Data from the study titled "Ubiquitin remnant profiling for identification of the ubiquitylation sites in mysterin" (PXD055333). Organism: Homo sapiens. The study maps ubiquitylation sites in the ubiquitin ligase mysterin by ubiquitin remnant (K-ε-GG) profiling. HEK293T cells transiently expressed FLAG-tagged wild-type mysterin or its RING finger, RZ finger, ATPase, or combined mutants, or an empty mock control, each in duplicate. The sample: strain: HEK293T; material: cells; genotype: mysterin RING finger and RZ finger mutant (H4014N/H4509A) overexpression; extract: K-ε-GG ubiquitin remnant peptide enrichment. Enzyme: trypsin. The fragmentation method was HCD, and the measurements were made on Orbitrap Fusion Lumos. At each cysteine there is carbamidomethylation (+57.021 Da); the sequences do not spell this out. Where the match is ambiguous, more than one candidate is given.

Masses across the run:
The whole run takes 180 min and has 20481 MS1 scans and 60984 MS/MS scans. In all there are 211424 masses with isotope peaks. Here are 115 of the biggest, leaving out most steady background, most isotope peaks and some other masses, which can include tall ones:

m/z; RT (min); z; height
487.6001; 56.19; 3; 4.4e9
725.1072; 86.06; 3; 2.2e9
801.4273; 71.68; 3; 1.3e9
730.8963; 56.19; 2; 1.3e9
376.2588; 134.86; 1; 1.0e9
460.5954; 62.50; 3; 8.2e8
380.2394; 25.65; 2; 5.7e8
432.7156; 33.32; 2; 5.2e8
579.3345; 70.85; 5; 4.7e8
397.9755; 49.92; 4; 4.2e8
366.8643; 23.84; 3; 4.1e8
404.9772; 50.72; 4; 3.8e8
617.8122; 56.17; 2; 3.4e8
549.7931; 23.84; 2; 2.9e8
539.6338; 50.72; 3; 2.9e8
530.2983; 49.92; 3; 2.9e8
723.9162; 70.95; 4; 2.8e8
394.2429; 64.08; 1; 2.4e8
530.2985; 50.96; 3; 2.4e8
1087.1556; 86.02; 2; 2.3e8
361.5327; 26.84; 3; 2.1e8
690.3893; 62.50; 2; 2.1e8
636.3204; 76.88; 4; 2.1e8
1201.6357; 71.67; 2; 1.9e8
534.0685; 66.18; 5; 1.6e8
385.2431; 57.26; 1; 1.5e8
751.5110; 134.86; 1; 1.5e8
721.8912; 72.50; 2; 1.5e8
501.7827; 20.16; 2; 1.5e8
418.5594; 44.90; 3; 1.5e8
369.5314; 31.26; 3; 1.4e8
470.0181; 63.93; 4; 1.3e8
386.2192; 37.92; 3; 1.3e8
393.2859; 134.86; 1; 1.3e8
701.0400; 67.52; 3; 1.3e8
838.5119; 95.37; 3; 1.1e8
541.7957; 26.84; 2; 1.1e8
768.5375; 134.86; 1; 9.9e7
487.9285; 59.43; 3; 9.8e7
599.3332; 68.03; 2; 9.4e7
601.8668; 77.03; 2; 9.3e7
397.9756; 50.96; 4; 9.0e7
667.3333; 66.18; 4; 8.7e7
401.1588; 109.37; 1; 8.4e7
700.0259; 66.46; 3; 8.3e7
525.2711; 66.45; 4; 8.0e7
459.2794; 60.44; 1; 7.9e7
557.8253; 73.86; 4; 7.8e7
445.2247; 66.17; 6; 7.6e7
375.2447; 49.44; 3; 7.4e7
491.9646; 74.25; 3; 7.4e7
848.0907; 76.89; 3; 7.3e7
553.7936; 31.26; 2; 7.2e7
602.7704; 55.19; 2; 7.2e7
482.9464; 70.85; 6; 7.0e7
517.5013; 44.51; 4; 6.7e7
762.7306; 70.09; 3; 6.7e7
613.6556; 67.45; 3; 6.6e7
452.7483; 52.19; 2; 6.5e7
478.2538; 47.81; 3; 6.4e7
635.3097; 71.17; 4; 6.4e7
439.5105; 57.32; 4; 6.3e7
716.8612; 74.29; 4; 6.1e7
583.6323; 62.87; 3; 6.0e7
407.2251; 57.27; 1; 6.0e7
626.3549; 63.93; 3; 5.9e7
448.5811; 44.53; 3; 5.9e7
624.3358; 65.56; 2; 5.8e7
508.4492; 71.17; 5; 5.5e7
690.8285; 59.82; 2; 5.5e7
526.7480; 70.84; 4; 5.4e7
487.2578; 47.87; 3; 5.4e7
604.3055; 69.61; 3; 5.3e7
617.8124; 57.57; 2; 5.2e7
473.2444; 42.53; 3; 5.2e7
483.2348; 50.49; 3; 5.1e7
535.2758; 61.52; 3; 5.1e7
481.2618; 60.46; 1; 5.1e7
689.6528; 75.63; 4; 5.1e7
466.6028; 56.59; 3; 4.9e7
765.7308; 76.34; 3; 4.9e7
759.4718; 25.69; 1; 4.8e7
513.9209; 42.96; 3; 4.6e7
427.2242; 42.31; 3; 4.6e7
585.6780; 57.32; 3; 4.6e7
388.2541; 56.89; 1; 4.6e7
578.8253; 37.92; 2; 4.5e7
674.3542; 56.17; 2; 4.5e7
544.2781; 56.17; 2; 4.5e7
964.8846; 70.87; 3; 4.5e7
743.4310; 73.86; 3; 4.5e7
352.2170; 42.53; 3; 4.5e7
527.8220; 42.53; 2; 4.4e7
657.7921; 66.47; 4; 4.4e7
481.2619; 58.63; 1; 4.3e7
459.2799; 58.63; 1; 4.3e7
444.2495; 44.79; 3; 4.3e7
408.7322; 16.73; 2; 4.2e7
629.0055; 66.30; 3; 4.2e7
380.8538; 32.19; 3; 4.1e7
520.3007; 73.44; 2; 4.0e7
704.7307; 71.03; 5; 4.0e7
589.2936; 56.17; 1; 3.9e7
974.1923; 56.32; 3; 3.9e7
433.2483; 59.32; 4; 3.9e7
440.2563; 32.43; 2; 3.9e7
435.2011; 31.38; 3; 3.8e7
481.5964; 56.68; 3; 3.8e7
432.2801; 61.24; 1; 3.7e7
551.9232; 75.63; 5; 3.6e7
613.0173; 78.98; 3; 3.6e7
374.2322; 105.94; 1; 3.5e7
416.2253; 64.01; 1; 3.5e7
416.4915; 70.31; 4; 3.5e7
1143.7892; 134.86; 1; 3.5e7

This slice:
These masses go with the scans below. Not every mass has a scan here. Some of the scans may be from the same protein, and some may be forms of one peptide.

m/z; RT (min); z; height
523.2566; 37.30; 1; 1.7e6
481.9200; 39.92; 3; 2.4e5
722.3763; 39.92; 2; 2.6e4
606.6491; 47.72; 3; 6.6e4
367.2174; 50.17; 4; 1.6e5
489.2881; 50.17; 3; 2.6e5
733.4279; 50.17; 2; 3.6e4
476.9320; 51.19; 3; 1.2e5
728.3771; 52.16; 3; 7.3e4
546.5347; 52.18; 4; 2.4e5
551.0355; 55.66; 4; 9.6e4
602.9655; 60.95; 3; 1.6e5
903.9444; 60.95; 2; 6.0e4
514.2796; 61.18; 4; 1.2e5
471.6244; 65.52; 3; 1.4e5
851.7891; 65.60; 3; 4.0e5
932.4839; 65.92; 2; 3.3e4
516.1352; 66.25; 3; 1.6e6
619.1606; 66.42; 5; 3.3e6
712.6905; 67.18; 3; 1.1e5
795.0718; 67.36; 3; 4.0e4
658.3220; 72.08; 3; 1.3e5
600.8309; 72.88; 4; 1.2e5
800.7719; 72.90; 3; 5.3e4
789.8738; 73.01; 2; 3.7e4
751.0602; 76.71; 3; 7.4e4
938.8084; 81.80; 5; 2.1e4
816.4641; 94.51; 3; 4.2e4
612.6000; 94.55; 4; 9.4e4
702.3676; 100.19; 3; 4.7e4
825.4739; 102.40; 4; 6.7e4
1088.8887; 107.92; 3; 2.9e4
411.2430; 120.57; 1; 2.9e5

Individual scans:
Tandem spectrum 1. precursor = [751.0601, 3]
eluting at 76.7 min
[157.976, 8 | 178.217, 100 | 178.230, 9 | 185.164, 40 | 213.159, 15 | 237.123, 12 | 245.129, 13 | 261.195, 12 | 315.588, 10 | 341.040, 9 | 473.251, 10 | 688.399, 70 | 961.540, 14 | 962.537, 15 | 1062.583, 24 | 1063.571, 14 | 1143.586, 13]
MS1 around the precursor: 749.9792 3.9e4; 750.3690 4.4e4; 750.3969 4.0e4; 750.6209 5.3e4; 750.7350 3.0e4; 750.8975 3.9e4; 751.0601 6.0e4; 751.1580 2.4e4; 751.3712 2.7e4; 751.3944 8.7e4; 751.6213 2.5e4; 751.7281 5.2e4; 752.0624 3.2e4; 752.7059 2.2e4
Fragment matches: 688.40 (y5) | 961.54 (y8) | 1062.58 (y9) | 213.16 (b2) | 185.16 (a2) | 962.54 (y8+i)
First choice: VIEDVAFACALTSSVPTTK[GG]K
Match probability: 55%
Other contenders: none of these (confidence 45%)
From: Helicase-like transcription factor (HLTF, Q14527), if the peptide is right

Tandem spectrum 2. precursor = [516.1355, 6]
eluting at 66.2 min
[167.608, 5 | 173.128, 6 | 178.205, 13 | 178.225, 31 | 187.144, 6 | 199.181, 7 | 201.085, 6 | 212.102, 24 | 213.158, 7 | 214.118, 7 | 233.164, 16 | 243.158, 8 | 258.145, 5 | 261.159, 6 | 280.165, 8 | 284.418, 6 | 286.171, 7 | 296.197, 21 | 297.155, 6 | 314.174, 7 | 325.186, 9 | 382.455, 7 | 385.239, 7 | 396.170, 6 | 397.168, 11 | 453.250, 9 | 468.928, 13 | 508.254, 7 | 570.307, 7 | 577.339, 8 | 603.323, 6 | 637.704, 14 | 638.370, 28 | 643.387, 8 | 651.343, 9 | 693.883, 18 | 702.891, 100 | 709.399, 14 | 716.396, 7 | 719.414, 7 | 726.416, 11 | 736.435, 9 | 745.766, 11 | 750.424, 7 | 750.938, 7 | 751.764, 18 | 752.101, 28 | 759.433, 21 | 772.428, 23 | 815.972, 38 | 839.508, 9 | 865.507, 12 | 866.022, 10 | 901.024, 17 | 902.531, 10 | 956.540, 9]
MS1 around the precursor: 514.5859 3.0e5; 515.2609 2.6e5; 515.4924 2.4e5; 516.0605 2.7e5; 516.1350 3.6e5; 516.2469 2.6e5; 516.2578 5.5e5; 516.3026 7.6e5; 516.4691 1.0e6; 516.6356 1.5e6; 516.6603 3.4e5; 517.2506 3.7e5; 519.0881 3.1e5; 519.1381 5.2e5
Fragment matches: 702.89 (y11^2) | 468.93 (y11^3) | 759.43 (y12^2) | 815.97 (y13^2) | 865.51 (y14^2) | 577.34 (y14^3) | 901.02 (y15^2) | 719.41 (y18^3) | 751.76 (y19^3) | 726.42 (b8) | 693.88 (y11-H2O^2) | 750.42 (y12-H2O^2) | 956.54 (y16-NH3^2) | 296.20 (b3-H2O) | 173.13 (a2) | 212.10 (int PN) | 213.16 (int VL) | 214.12 (int GGV) | 325.19 (int LPN) | 752.10 (y19^3+i)
First choice: VTIAQGGVLPNIQAVLLPKKTESHHKAK[GG]
Match probability: 60%
Other contenders: VTIAQGGVLPNIQAVLLPKKTESHHK[GG]AK (confidence 15%); VTIAQGGVLPNIQAVLLPK[GG]KTESHHKAK (confidence 10%); VTIAQGGVLPNIQAVLLPKK[GG]TESHHKAK (confidence 5%)
Too few site-determining ions to place the modification firmly.
From: Histone H2A type 1-D (H2AC7, P20671) (or a close relative)

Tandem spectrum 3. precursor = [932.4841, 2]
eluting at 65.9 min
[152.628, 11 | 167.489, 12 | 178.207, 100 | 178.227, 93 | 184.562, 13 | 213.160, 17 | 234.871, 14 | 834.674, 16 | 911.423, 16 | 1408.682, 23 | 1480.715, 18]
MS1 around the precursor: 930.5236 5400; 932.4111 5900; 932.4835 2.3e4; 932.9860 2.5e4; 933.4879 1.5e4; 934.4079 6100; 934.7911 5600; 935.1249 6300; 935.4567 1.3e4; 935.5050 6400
Fragment matches: 1408.68 (y11) | 213.16 (b2)
First choice: LVTAAGDQTAK[GG]FWDVK
Match probability: 50%
Other contenders: LVTAAGDQTAKFWDVK[GG] (confidence 10%); none of these (confidence 40%)
Too few site-determining ions to place the modification firmly.
From: Denticleless protein homolog (DTL, Q9NZJ0), if the peptide is right

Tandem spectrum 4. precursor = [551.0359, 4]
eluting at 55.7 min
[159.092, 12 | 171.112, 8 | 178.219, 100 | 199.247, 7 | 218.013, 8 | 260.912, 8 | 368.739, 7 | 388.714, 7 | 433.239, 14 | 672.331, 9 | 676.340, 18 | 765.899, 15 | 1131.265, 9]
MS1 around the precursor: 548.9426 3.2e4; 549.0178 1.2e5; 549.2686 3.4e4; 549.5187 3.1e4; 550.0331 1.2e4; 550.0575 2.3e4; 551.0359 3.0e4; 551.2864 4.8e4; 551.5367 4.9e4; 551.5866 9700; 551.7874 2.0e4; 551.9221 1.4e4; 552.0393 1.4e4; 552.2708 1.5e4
Fragment matches: 433.24 (y4) | 676.34 (y6) | 765.90 (y15^2) | 171.11 (b2) | 159.09 (Imm-W)
First choice: GLEEK[GG]PGGDKLSTVGWASQK
Match probability: 55%
Other contenders: none of these (confidence 45%)
From: Denticleless protein homolog (DTL, Q9NZJ0), if the peptide is right

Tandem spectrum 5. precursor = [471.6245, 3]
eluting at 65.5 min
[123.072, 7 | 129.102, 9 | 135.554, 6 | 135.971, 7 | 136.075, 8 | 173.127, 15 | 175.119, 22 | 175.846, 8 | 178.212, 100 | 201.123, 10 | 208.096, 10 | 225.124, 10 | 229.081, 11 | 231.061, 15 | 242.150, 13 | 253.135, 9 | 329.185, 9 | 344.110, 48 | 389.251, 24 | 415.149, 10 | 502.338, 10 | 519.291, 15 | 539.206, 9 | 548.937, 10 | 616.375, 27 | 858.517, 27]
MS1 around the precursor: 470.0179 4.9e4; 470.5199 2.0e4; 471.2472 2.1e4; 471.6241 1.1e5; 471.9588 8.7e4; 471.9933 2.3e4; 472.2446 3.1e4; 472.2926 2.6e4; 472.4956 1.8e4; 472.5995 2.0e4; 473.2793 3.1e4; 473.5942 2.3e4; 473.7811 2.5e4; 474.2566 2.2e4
Fragment matches: 175.12 (y1) | 389.25 (y3) | 502.34 (y4) | 616.38 (y5) | 858.52 (y6) | 242.15 (b2) | 329.19 (b3) | 225.12 (b2-NH3)
First choice: LQSLIK[GG]NITLR
Match probability: 99%
Other contenders: nothing close
From: Helicase-like transcription factor (HLTF, Q14527)

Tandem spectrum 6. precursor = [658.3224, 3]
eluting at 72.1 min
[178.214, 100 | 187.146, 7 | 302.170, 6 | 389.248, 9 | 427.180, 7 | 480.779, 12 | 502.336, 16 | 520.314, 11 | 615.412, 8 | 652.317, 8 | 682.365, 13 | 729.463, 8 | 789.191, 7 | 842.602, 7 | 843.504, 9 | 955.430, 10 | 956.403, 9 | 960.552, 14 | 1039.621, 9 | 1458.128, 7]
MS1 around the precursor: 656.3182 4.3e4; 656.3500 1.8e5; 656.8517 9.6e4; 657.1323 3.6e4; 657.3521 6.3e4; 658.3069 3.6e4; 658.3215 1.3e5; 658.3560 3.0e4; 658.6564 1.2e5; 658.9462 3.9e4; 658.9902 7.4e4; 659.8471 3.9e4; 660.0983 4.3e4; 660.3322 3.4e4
Fragment matches: 389.25 (y2) | 502.34 (y3) | 615.41 (y4) | 729.46 (y5) | 652.32 (b5) | 955.43 (b8)
First choice: IPFYMSTDCENLLK[GG]K
Match probability: 90%
Other contenders: nothing close
From: Serine/threonine-protein kinase MARK2 (MARK2, Q7KZI7) (or a close relative)

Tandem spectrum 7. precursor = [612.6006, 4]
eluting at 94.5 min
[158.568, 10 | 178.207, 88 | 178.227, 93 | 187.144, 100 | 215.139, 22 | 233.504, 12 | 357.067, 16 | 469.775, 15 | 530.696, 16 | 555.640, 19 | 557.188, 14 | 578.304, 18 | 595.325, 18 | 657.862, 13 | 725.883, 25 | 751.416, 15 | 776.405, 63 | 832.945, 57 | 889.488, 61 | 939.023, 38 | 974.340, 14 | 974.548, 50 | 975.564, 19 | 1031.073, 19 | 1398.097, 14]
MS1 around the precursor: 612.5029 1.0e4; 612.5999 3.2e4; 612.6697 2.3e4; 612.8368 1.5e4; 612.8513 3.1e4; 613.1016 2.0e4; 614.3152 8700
Fragment matches: 595.33 (y10^2) | 725.88 (y12^2) | 776.41 (y13^2) | 832.95 (y14^2) | 555.64 (y14^3) | 889.49 (y15^2) | 939.02 (y16^2) | 974.55 (y17^2) | 1031.07 (y18^2) | 215.14 (b2) | 187.14 (a2)
First choice: TLTAIAVILTNFHDGRPLPIER
Match probability: 90%
Other contenders: nothing close
From: Helicase-like transcription factor (HLTF, Q14527)

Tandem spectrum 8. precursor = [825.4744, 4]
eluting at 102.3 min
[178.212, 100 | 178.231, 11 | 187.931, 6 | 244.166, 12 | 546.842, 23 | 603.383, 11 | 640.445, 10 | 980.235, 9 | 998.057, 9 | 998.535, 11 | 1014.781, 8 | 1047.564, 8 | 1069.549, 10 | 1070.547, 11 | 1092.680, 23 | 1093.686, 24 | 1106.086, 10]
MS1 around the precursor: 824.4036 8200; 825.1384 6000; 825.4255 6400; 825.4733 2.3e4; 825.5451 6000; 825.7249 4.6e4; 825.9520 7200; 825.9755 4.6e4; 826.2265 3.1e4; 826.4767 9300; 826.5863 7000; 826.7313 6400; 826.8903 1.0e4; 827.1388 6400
Fragment matches: 244.17 (y2) | 640.45 (y6) | 1092.68 (y10) | 546.84 (y10^2) | 603.38 (y11^2) | 1069.55 (b9) | 1047.56 (b19^2) | 1070.55 (b9+i) | 1093.69 (y10+i)
First choice: NDEELNKLLGK[GG]VTIAQGGVLPNIQAVLLPK
Match probability: 45%
Other contenders: NDEELNK[GG]LLGKVTIAQGGVLPNIQAVLLPK (confidence 15%); none of these (confidence 40%)
Too few site-determining ions to place the modification firmly.
From: Histone H2A type 1-D (H2AC7, P20671) (or a close relative), if the peptide is right

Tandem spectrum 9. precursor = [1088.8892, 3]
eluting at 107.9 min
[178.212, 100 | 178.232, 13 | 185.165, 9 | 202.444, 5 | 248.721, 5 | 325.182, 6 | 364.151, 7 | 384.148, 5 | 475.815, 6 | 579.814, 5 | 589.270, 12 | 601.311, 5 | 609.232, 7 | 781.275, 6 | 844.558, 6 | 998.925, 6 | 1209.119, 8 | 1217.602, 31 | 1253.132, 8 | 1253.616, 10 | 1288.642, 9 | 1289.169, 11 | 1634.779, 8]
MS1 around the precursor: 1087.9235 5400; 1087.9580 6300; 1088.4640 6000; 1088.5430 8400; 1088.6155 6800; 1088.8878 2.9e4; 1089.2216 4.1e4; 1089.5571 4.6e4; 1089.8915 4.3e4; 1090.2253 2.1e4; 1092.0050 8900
Fragment matches: 589.27 (y5) | 1634.78 (y13) | 1217.60 (y20^2) | 1253.13 (y21^2) | 1288.64 (y22^2) | 185.17 (a2) | 364.15 (int TFD)
First choice: VLTFDLAAPTVNQFLTQYFLHQQPANCK
Match probability: 60%
Other contenders: none of these (confidence 40%)
From: Cyclin-A2 (CCNA2, P20248), if the peptide is right

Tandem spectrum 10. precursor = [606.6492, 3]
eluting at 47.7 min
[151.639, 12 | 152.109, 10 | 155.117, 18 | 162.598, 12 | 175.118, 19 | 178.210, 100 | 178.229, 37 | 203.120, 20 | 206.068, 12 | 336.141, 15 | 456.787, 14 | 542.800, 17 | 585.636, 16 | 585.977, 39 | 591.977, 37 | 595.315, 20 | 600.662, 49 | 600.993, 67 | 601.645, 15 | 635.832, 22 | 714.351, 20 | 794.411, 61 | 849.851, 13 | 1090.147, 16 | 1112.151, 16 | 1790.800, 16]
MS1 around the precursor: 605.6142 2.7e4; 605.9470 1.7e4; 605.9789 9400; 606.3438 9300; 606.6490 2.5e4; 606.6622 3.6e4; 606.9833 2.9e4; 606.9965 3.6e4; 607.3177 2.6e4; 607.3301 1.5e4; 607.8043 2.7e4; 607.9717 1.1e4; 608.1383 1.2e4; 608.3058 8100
Fragment matches: 175.12 (y1) | 714.35 (y6) | 542.80 (y8^2) | 635.83 (y10^2) | 794.41 (y13^2) | 203.12 (a2)
First choice: VMGFLADKK[GG]PEQGQR
Match probability: 55%
Other contenders: VMGFLADK[GG]KPEQGQR (confidence 35%)
Too few site-determining ions to place the modification firmly.
From: Cleavage and polyadenylation specificity factor subunit 3 (CPSF3, Q9UKF6)

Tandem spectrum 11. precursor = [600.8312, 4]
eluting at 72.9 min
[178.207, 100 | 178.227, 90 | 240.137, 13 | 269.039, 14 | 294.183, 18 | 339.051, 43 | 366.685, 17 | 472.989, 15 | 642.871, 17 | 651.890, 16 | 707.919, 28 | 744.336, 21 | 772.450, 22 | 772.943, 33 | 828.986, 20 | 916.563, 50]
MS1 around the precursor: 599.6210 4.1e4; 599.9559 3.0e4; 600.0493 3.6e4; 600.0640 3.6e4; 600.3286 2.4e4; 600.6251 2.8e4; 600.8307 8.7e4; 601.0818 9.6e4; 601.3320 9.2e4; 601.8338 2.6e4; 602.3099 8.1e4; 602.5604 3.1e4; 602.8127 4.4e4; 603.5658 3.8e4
Fragment matches: 294.18 (y2) | 916.56 (y7) | 707.92 (y11^2) | 772.45 (y12^2) | 828.99 (y13^2) | 744.34 (b7) | 642.87 (y10-NH3^2)
First choice: LTGDVEELEIQEKPALK[GG]VFK
Match probability: 90%
Other contenders: nothing close
From: Cleavage and polyadenylation specificity factor subunit 3 (CPSF3, Q9UKF6)

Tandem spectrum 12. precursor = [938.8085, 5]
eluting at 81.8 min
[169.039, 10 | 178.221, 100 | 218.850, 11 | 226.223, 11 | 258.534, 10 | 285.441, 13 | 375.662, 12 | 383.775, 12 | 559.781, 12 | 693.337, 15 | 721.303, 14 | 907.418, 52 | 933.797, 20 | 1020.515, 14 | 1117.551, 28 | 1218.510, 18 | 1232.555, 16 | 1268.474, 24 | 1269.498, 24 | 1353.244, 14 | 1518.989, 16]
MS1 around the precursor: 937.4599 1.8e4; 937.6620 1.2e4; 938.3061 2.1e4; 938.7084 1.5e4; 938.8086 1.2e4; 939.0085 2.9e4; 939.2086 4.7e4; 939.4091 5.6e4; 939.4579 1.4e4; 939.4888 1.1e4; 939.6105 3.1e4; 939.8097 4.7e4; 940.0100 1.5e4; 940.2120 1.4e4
Fragment matches: 693.34 (y6) | 907.42 (y8) | 1020.52 (y9) | 1117.55 (y10)
First choice: GYIWNYGAIPQTWEDPGHNDK[GG]HTGCCGDNDPIDVCEIGSK
Match probability: 60%
Other contenders: none of these (confidence 40%)
From: Inorganic pyrophosphatase (PPA1, Q15181), if the peptide is right

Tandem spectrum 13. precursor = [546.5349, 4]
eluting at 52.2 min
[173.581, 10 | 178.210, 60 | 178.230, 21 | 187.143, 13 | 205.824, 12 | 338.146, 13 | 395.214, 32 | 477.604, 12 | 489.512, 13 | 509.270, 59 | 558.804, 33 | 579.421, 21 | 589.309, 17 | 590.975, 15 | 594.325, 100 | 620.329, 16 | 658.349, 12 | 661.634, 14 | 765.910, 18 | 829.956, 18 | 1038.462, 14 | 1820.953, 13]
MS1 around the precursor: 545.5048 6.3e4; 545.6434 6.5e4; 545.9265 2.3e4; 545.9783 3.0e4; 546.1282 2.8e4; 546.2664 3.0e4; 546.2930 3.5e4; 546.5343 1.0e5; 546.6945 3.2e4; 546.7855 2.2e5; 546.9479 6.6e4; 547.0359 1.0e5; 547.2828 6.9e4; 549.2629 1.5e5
Fragment matches: 395.21 (y6^2) | 509.27 (y8^2) | 558.80 (y9^2) | 594.33 (y10^2) | 765.91 (y12^2)
First choice: NPNAQQTK[GG]AVLDLESERR
Match probability: 90%
Other contenders: nothing close
From: Helicase-like transcription factor (HLTF, Q14527)

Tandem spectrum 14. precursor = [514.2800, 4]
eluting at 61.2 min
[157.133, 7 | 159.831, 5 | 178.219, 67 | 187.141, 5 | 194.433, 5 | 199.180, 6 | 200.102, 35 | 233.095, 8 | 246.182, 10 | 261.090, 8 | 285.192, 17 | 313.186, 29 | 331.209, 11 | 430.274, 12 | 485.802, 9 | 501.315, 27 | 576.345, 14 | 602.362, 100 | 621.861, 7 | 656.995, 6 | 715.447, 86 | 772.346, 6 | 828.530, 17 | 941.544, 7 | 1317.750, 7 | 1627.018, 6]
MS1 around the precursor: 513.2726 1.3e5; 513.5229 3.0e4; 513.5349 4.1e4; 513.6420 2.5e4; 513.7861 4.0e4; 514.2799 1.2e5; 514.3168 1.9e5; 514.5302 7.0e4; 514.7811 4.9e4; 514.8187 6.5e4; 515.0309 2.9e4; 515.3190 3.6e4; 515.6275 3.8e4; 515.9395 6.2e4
Fragment matches: 246.18 (y2) | 941.54 (y8) | 576.35 (y10^2) | 261.09 (b2) | 233.10 (a2)
First choice: MEIATK[GG]DPLNPIKQDVK
Match probability: 80%
Other contenders: MEIATKDPLNPIK[GG]QDVK (confidence 10%)
Too few site-determining ions to place the modification firmly.
From: Inorganic pyrophosphatase (PPA1, Q15181)

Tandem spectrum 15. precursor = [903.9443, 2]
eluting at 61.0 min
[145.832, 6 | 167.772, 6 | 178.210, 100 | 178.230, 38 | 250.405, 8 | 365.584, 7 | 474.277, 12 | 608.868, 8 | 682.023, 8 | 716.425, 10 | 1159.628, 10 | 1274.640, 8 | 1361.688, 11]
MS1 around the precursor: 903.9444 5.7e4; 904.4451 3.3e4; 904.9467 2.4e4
Fragment matches: 716.43 (y4) | 1159.63 (y8) | 1274.64 (y9) | 1361.69 (y10)
First choice: IATCSDDNTLK[GG]IWR
Match probability: 90%
Other contenders: nothing close
From: Denticleless protein homolog (DTL, Q9NZJ0)

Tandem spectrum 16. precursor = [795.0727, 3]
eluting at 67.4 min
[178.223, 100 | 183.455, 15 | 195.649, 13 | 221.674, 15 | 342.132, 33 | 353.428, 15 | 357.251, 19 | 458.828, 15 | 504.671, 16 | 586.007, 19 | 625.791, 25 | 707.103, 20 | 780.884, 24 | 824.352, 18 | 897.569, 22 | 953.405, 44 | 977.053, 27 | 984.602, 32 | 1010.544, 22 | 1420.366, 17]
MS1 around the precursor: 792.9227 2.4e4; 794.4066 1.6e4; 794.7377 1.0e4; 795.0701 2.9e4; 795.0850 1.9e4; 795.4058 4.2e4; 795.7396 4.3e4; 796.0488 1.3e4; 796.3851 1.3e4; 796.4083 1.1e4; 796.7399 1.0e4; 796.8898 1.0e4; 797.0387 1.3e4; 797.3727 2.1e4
Fragment matches: 357.25 (y3) | 897.57 (y7) | 984.60 (y8) | 824.35 (b7) | 953.41 (b8) | 625.79 (b11-H2O^2)
First choice: HIMSEPEEITTMSGQK[GG]LPLK
Match probability: 90%
Other contenders: nothing close
From: Cleavage and polyadenylation specificity factor subunit 3 (CPSF3, Q9UKF6)

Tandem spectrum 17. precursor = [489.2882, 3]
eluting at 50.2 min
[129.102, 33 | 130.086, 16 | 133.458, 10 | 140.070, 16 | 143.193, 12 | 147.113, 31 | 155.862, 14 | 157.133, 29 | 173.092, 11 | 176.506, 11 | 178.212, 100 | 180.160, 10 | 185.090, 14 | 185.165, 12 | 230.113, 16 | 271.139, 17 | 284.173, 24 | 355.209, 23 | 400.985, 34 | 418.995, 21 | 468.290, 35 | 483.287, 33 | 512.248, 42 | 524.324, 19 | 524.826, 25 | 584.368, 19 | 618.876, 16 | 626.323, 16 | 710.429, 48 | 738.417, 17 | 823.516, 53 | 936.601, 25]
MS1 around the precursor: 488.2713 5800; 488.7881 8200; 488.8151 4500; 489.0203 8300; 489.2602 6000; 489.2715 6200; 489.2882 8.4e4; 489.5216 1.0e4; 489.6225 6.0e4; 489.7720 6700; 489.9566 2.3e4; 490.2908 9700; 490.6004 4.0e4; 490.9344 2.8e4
Fragment matches: 147.11 (y1) | 284.17 (y2) | 355.21 (y3) | 468.29 (y4) | 710.43 (y5) | 823.52 (y6) | 936.60 (y7) | 618.88 (y10^2) | 230.11 (b2) | 129.10 (y1-H2O) | 130.09 (y1-NH3) | 524.32 (y8-NH3^2) | 512.25 (b5-H2O) | 626.32 (b6-NH3) | 738.42 (b7-H2O) | 483.29 (parent-H2O^3) | 173.09 (int TA)
First choice: QTATQLLK[GG]LAHK
Match probability: 99%
Other contenders: nothing close
From: Large ribosomal subunit protein eL8 (RPL7A, P62424)

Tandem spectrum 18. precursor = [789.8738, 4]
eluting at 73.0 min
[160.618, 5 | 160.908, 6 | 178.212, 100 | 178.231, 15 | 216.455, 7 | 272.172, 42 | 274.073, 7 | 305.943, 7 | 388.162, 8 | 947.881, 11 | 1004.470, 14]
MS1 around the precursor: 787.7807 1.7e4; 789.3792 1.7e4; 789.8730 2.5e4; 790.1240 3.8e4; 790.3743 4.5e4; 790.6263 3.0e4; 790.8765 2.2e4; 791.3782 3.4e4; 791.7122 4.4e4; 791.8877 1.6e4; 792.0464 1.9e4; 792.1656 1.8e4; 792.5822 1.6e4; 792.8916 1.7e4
Fragment matches: 272.17 (y2) | 1004.47 (y7)
First choice: WMNVGHEDDELKPYVEPLPDYK[GG]DPR
Match probability: 60%
Other contenders: none of these (confidence 40%)
From: Serine/threonine-protein kinase MARK2 (MARK2, Q7KZI7), if the peptide is right

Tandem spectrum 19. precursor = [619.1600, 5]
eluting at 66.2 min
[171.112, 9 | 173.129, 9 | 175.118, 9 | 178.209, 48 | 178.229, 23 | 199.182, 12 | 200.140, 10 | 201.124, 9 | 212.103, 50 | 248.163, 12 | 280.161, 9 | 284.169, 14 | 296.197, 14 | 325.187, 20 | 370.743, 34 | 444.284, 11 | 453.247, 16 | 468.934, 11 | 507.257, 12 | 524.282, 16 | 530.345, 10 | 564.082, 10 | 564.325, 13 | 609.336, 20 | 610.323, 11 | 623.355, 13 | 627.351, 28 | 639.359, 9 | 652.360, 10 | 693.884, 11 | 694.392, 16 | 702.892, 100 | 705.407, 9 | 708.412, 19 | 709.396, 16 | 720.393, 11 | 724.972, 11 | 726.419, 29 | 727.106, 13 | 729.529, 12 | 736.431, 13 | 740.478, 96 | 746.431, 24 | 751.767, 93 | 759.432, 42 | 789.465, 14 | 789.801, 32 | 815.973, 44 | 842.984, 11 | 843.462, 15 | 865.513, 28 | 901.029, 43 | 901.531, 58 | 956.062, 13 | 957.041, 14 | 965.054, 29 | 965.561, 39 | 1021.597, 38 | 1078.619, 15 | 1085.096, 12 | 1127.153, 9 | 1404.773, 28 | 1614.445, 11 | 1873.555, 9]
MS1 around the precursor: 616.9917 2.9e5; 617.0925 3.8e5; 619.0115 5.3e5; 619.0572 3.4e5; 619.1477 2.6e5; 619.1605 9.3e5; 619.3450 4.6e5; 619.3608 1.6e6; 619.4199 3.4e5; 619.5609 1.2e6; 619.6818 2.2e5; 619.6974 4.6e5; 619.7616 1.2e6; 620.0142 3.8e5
Fragment matches: 1404.77 (y11) | 702.89 (y11^2) | 468.93 (y11^3) | 759.43 (y12^2) | 815.97 (y13^2) | 865.51 (y14^2) | 901.03 (y15^2) | 965.05 (y16^2) | 1021.60 (y17^2) | 1078.62 (y18^2) | 1127.15 (y19^2) | 751.77 (y19^3) | 789.47 (y20^3) | 201.12 (b2) | 627.35 (b7) | 726.42 (b8) | 200.14 (y2-H2O) | 693.88 (y11-H2O^2) | 956.06 (y16-H2O^2) | 296.20 (b3-H2O) | 609.34 (b7-H2O) | 610.32 (b7-NH3) | 708.41 (b8-H2O) | 709.40 (b8-NH3) | 173.13 (a2) | 171.11 (int AV) | 212.10 (int PN) | 325.19 (int LPN) | 453.25 (int PNIQ) | 524.28 (int PNIQA) | 623.36 (int PNIQAV) | 789.80 (y20^3+i) | 901.53 (y15^2+i) | 965.56 (y16^2+i)
First choice: VTIAQGGVLPNIQAVLLPKK[GG]TESHHKAK
Match probability: 30%
Other contenders: VTIAQGGVLPNIQAVLLPK[GG]KTESHHKAK (confidence 25%); VTIAQGGVLPNIQAVLLPKKTESHHK[GG]AK (confidence 25%); VTIAQGGVLPNIQAVLLPKKTESHHKAK[GG] (confidence 10%)
Too few site-determining ions to place the modification firmly.
From: Histone H2A type 1-D (H2AC7, P20671) (or a close relative)

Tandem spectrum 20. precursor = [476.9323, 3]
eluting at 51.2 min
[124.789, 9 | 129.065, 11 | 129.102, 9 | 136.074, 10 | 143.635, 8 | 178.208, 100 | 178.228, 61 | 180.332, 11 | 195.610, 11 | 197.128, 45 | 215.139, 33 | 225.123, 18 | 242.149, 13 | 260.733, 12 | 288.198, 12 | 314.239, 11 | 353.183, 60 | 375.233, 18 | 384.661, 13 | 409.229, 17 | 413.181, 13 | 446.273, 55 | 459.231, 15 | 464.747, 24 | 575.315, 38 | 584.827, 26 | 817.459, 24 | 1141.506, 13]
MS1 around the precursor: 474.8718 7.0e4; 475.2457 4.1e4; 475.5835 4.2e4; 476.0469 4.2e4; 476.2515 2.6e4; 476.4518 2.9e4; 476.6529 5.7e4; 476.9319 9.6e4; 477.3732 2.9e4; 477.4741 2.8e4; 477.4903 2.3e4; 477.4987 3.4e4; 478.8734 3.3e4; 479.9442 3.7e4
Fragment matches: 288.20 (y2) | 375.23 (y3) | 446.27 (y4) | 575.32 (y5) | 817.46 (y6) | 409.23 (y6^2) | 464.75 (y7-NH3^2) | 584.83 (y9-H2O^2) | 225.12 (b2-H2O) | 353.18 (b3-H2O) | 215.14 (a2) | 242.15 (int IQ)
First choice: EIQLQK[GG]EASLR
Match probability: 99%
Other contenders: nothing close
From: Cyclin-dependent kinase 16 (CDK16, Q00536)

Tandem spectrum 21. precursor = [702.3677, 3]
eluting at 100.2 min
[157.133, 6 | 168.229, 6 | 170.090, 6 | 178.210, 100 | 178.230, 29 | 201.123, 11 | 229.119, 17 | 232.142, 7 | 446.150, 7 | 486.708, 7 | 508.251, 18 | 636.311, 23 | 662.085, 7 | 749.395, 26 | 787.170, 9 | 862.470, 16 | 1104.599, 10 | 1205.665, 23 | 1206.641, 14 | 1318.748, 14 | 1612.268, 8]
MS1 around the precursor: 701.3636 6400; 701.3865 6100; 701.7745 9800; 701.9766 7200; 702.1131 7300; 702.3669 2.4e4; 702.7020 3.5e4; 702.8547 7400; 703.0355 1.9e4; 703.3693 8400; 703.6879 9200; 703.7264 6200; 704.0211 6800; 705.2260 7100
Fragment matches: 232.14 (y2) | 508.25 (y4) | 636.31 (y5) | 749.40 (y6) | 1205.67 (y9) | 1318.75 (y10) | 229.12 (b2) | 201.12 (a2)
First choice: LDSDGADLLTK[GG]LLQFEGR
Match probability: 99%
Other contenders: nothing close
From: Cyclin-dependent kinase 16 (CDK16, Q00536)

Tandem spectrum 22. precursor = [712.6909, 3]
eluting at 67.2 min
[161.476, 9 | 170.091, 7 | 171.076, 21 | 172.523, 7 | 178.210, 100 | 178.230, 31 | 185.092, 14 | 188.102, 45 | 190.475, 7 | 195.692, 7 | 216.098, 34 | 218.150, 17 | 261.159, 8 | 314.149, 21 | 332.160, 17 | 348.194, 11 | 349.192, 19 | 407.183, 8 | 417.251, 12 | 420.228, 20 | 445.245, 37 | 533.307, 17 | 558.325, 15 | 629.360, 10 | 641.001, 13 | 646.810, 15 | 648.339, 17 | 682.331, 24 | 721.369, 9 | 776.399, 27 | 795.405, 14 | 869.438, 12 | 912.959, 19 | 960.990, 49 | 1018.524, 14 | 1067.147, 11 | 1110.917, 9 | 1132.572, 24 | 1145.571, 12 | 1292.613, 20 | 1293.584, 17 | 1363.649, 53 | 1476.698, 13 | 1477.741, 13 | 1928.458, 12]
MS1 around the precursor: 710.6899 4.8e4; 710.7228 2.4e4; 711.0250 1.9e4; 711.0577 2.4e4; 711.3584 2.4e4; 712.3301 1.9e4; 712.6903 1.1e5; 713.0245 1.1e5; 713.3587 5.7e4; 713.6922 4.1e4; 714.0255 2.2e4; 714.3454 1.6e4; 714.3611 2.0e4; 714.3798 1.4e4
Fragment matches: 218.15 (y2) | 349.19 (y3) | 420.23 (y4) | 533.31 (y5) | 648.34 (y6) | 776.40 (y7) | 1018.52 (y8) | 1132.57 (y9) | 1292.61 (y10) | 646.81 (y10^2) | 1363.65 (y11) | 682.33 (y11^2) | 795.41 (y13^2) | 960.99 (y16^2) | 216.10 (b2) | 332.16 (y3-NH3) | 188.10 (a2) | 185.09 (int PS) | 261.16 (int FL) | 348.19 (int SFL) | 445.25 (int PSFL) | 558.33 (int PSFLI)
First choice: NTPSFLIACNK[GG]QDIAMAK
Match probability: 99%
Other contenders: nothing close
From: Signal recognition particle receptor subunit beta (SRPRB, Q9Y5M8)

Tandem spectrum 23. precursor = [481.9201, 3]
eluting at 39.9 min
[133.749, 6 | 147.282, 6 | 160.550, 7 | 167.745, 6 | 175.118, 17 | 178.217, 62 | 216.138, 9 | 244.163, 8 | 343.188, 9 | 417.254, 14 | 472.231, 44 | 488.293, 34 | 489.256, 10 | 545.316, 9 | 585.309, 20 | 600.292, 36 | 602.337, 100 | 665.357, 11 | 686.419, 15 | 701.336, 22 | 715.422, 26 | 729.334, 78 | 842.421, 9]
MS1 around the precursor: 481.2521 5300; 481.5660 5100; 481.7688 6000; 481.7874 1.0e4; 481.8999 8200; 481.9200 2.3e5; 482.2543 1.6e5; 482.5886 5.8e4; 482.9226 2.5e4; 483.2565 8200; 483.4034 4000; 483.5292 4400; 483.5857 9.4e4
Fragment matches: 175.12 (y1) | 417.25 (y2) | 488.29 (y3) | 602.34 (y4) | 715.42 (y5) | 343.19 (b2) | 472.23 (b3) | 600.29 (b4) | 729.33 (b5) | 842.42 (b6) | 585.31 (y4-NH3) | 701.34 (a5)
First choice: RWEQELNAK[GG]R
Match probability: 99%
Other contenders: nothing close
From: Histone-lysine N-methyltransferase SUV39H1 (SUV39H1, O43463)

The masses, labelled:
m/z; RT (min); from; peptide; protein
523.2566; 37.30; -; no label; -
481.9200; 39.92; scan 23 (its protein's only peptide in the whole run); RWEQELNAK[GG]R; SUV39H1 (rests on one peptide)
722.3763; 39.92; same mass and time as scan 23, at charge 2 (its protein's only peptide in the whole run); RWEQELNAK[GG]R; SUV39H1 (rests on one peptide)
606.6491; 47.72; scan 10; VMGFLADKK[GG]PEQGQR (site uncertain); CPSF3
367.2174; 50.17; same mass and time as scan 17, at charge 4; QTATQLLK[GG]LAHK; RPL7A
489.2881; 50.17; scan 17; QTATQLLK[GG]LAHK; RPL7A
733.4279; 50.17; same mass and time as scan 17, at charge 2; QTATQLLK[GG]LAHK; RPL7A
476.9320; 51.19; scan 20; EIQLQK[GG]EASLR; CDK16
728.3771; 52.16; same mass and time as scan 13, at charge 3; NPNAQQTK[GG]AVLDLESERR; HLTF
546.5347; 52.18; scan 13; NPNAQQTK[GG]AVLDLESERR; HLTF
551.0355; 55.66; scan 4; GLEEK[GG]PGGDKLSTVGWASQK (uncertain); DTL, if the peptide is right
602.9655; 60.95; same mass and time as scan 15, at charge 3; IATCSDDNTLK[GG]IWR; DTL
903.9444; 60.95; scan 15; IATCSDDNTLK[GG]IWR; DTL
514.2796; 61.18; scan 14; MEIATK[GG]DPLNPIKQDVK (site uncertain); PPA1
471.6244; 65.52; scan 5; LQSLIK[GG]NITLR; HLTF
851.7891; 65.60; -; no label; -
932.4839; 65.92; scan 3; LVTAAGDQTAK[GG]FWDVK (only a guess); DTL, if the peptide is right
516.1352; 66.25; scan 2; VTIAQGGVLPNIQAVLLPKKTESHHKAK[GG] (site uncertain); H2AC7 (or a close relative)
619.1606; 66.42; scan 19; VTIAQGGVLPNIQAVLLPKK[GG]TESHHKAK (site uncertain); H2AC7 (or a close relative)
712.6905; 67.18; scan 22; NTPSFLIACNK[GG]QDIAMAK; SRPRB
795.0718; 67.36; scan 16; HIMSEPEEITTMSGQK[GG]LPLK; CPSF3
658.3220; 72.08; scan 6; IPFYMSTDCENLLK[GG]K; MARK2 (or a close relative)
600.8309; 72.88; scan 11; LTGDVEELEIQEKPALK[GG]VFK; CPSF3
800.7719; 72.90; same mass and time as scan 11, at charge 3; LTGDVEELEIQEKPALK[GG]VFK; CPSF3
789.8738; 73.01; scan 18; WMNVGHEDDELKPYVEPLPDYK[GG]DPR (uncertain); MARK2, if the peptide is right
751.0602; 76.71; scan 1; VIEDVAFACALTSSVPTTK[GG]K (uncertain); HLTF, if the peptide is right
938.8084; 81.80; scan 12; GYIWNYGAIPQTWEDPGHNDK[GG]HTGCCGDNDPIDVCEIGSK (uncertain); PPA1, if the peptide is right
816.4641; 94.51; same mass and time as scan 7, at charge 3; TLTAIAVILTNFHDGRPLPIER; HLTF
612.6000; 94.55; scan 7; TLTAIAVILTNFHDGRPLPIER; HLTF
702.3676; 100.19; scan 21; LDSDGADLLTK[GG]LLQFEGR; CDK16
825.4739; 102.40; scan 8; NDEELNKLLGK[GG]VTIAQGGVLPNIQAVLLPK (only a guess); H2AC7 (or a close relative), if the peptide is right
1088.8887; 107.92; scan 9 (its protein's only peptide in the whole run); VLTFDLAAPTVNQFLTQYFLHQQPANCK (uncertain); CCNA2, if the peptide is right (rests on one peptide)
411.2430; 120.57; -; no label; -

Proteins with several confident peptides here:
- Scans 5, 7 and 13: 3 peptides of Helicase-like transcription factor (HLTF, Q14527). These scans cover residues 301-322, 564-581 and 633-643 of its 1009 residues. Scan 1 may belong here too.
- Scans 10, 11 and 16: 3 peptides of Cleavage and polyadenylation specificity factor subunit 3 (CPSF3, Q9UKF6). These scans cover residues 366-385, 466-480 and 533-552 of its 684 residues.
- Scans 20 and 21: 2 peptides of Cyclin-dependent kinase 16 (CDK16, Q00536). These scans cover residues 415-432 and 467-477 of its 496 residues.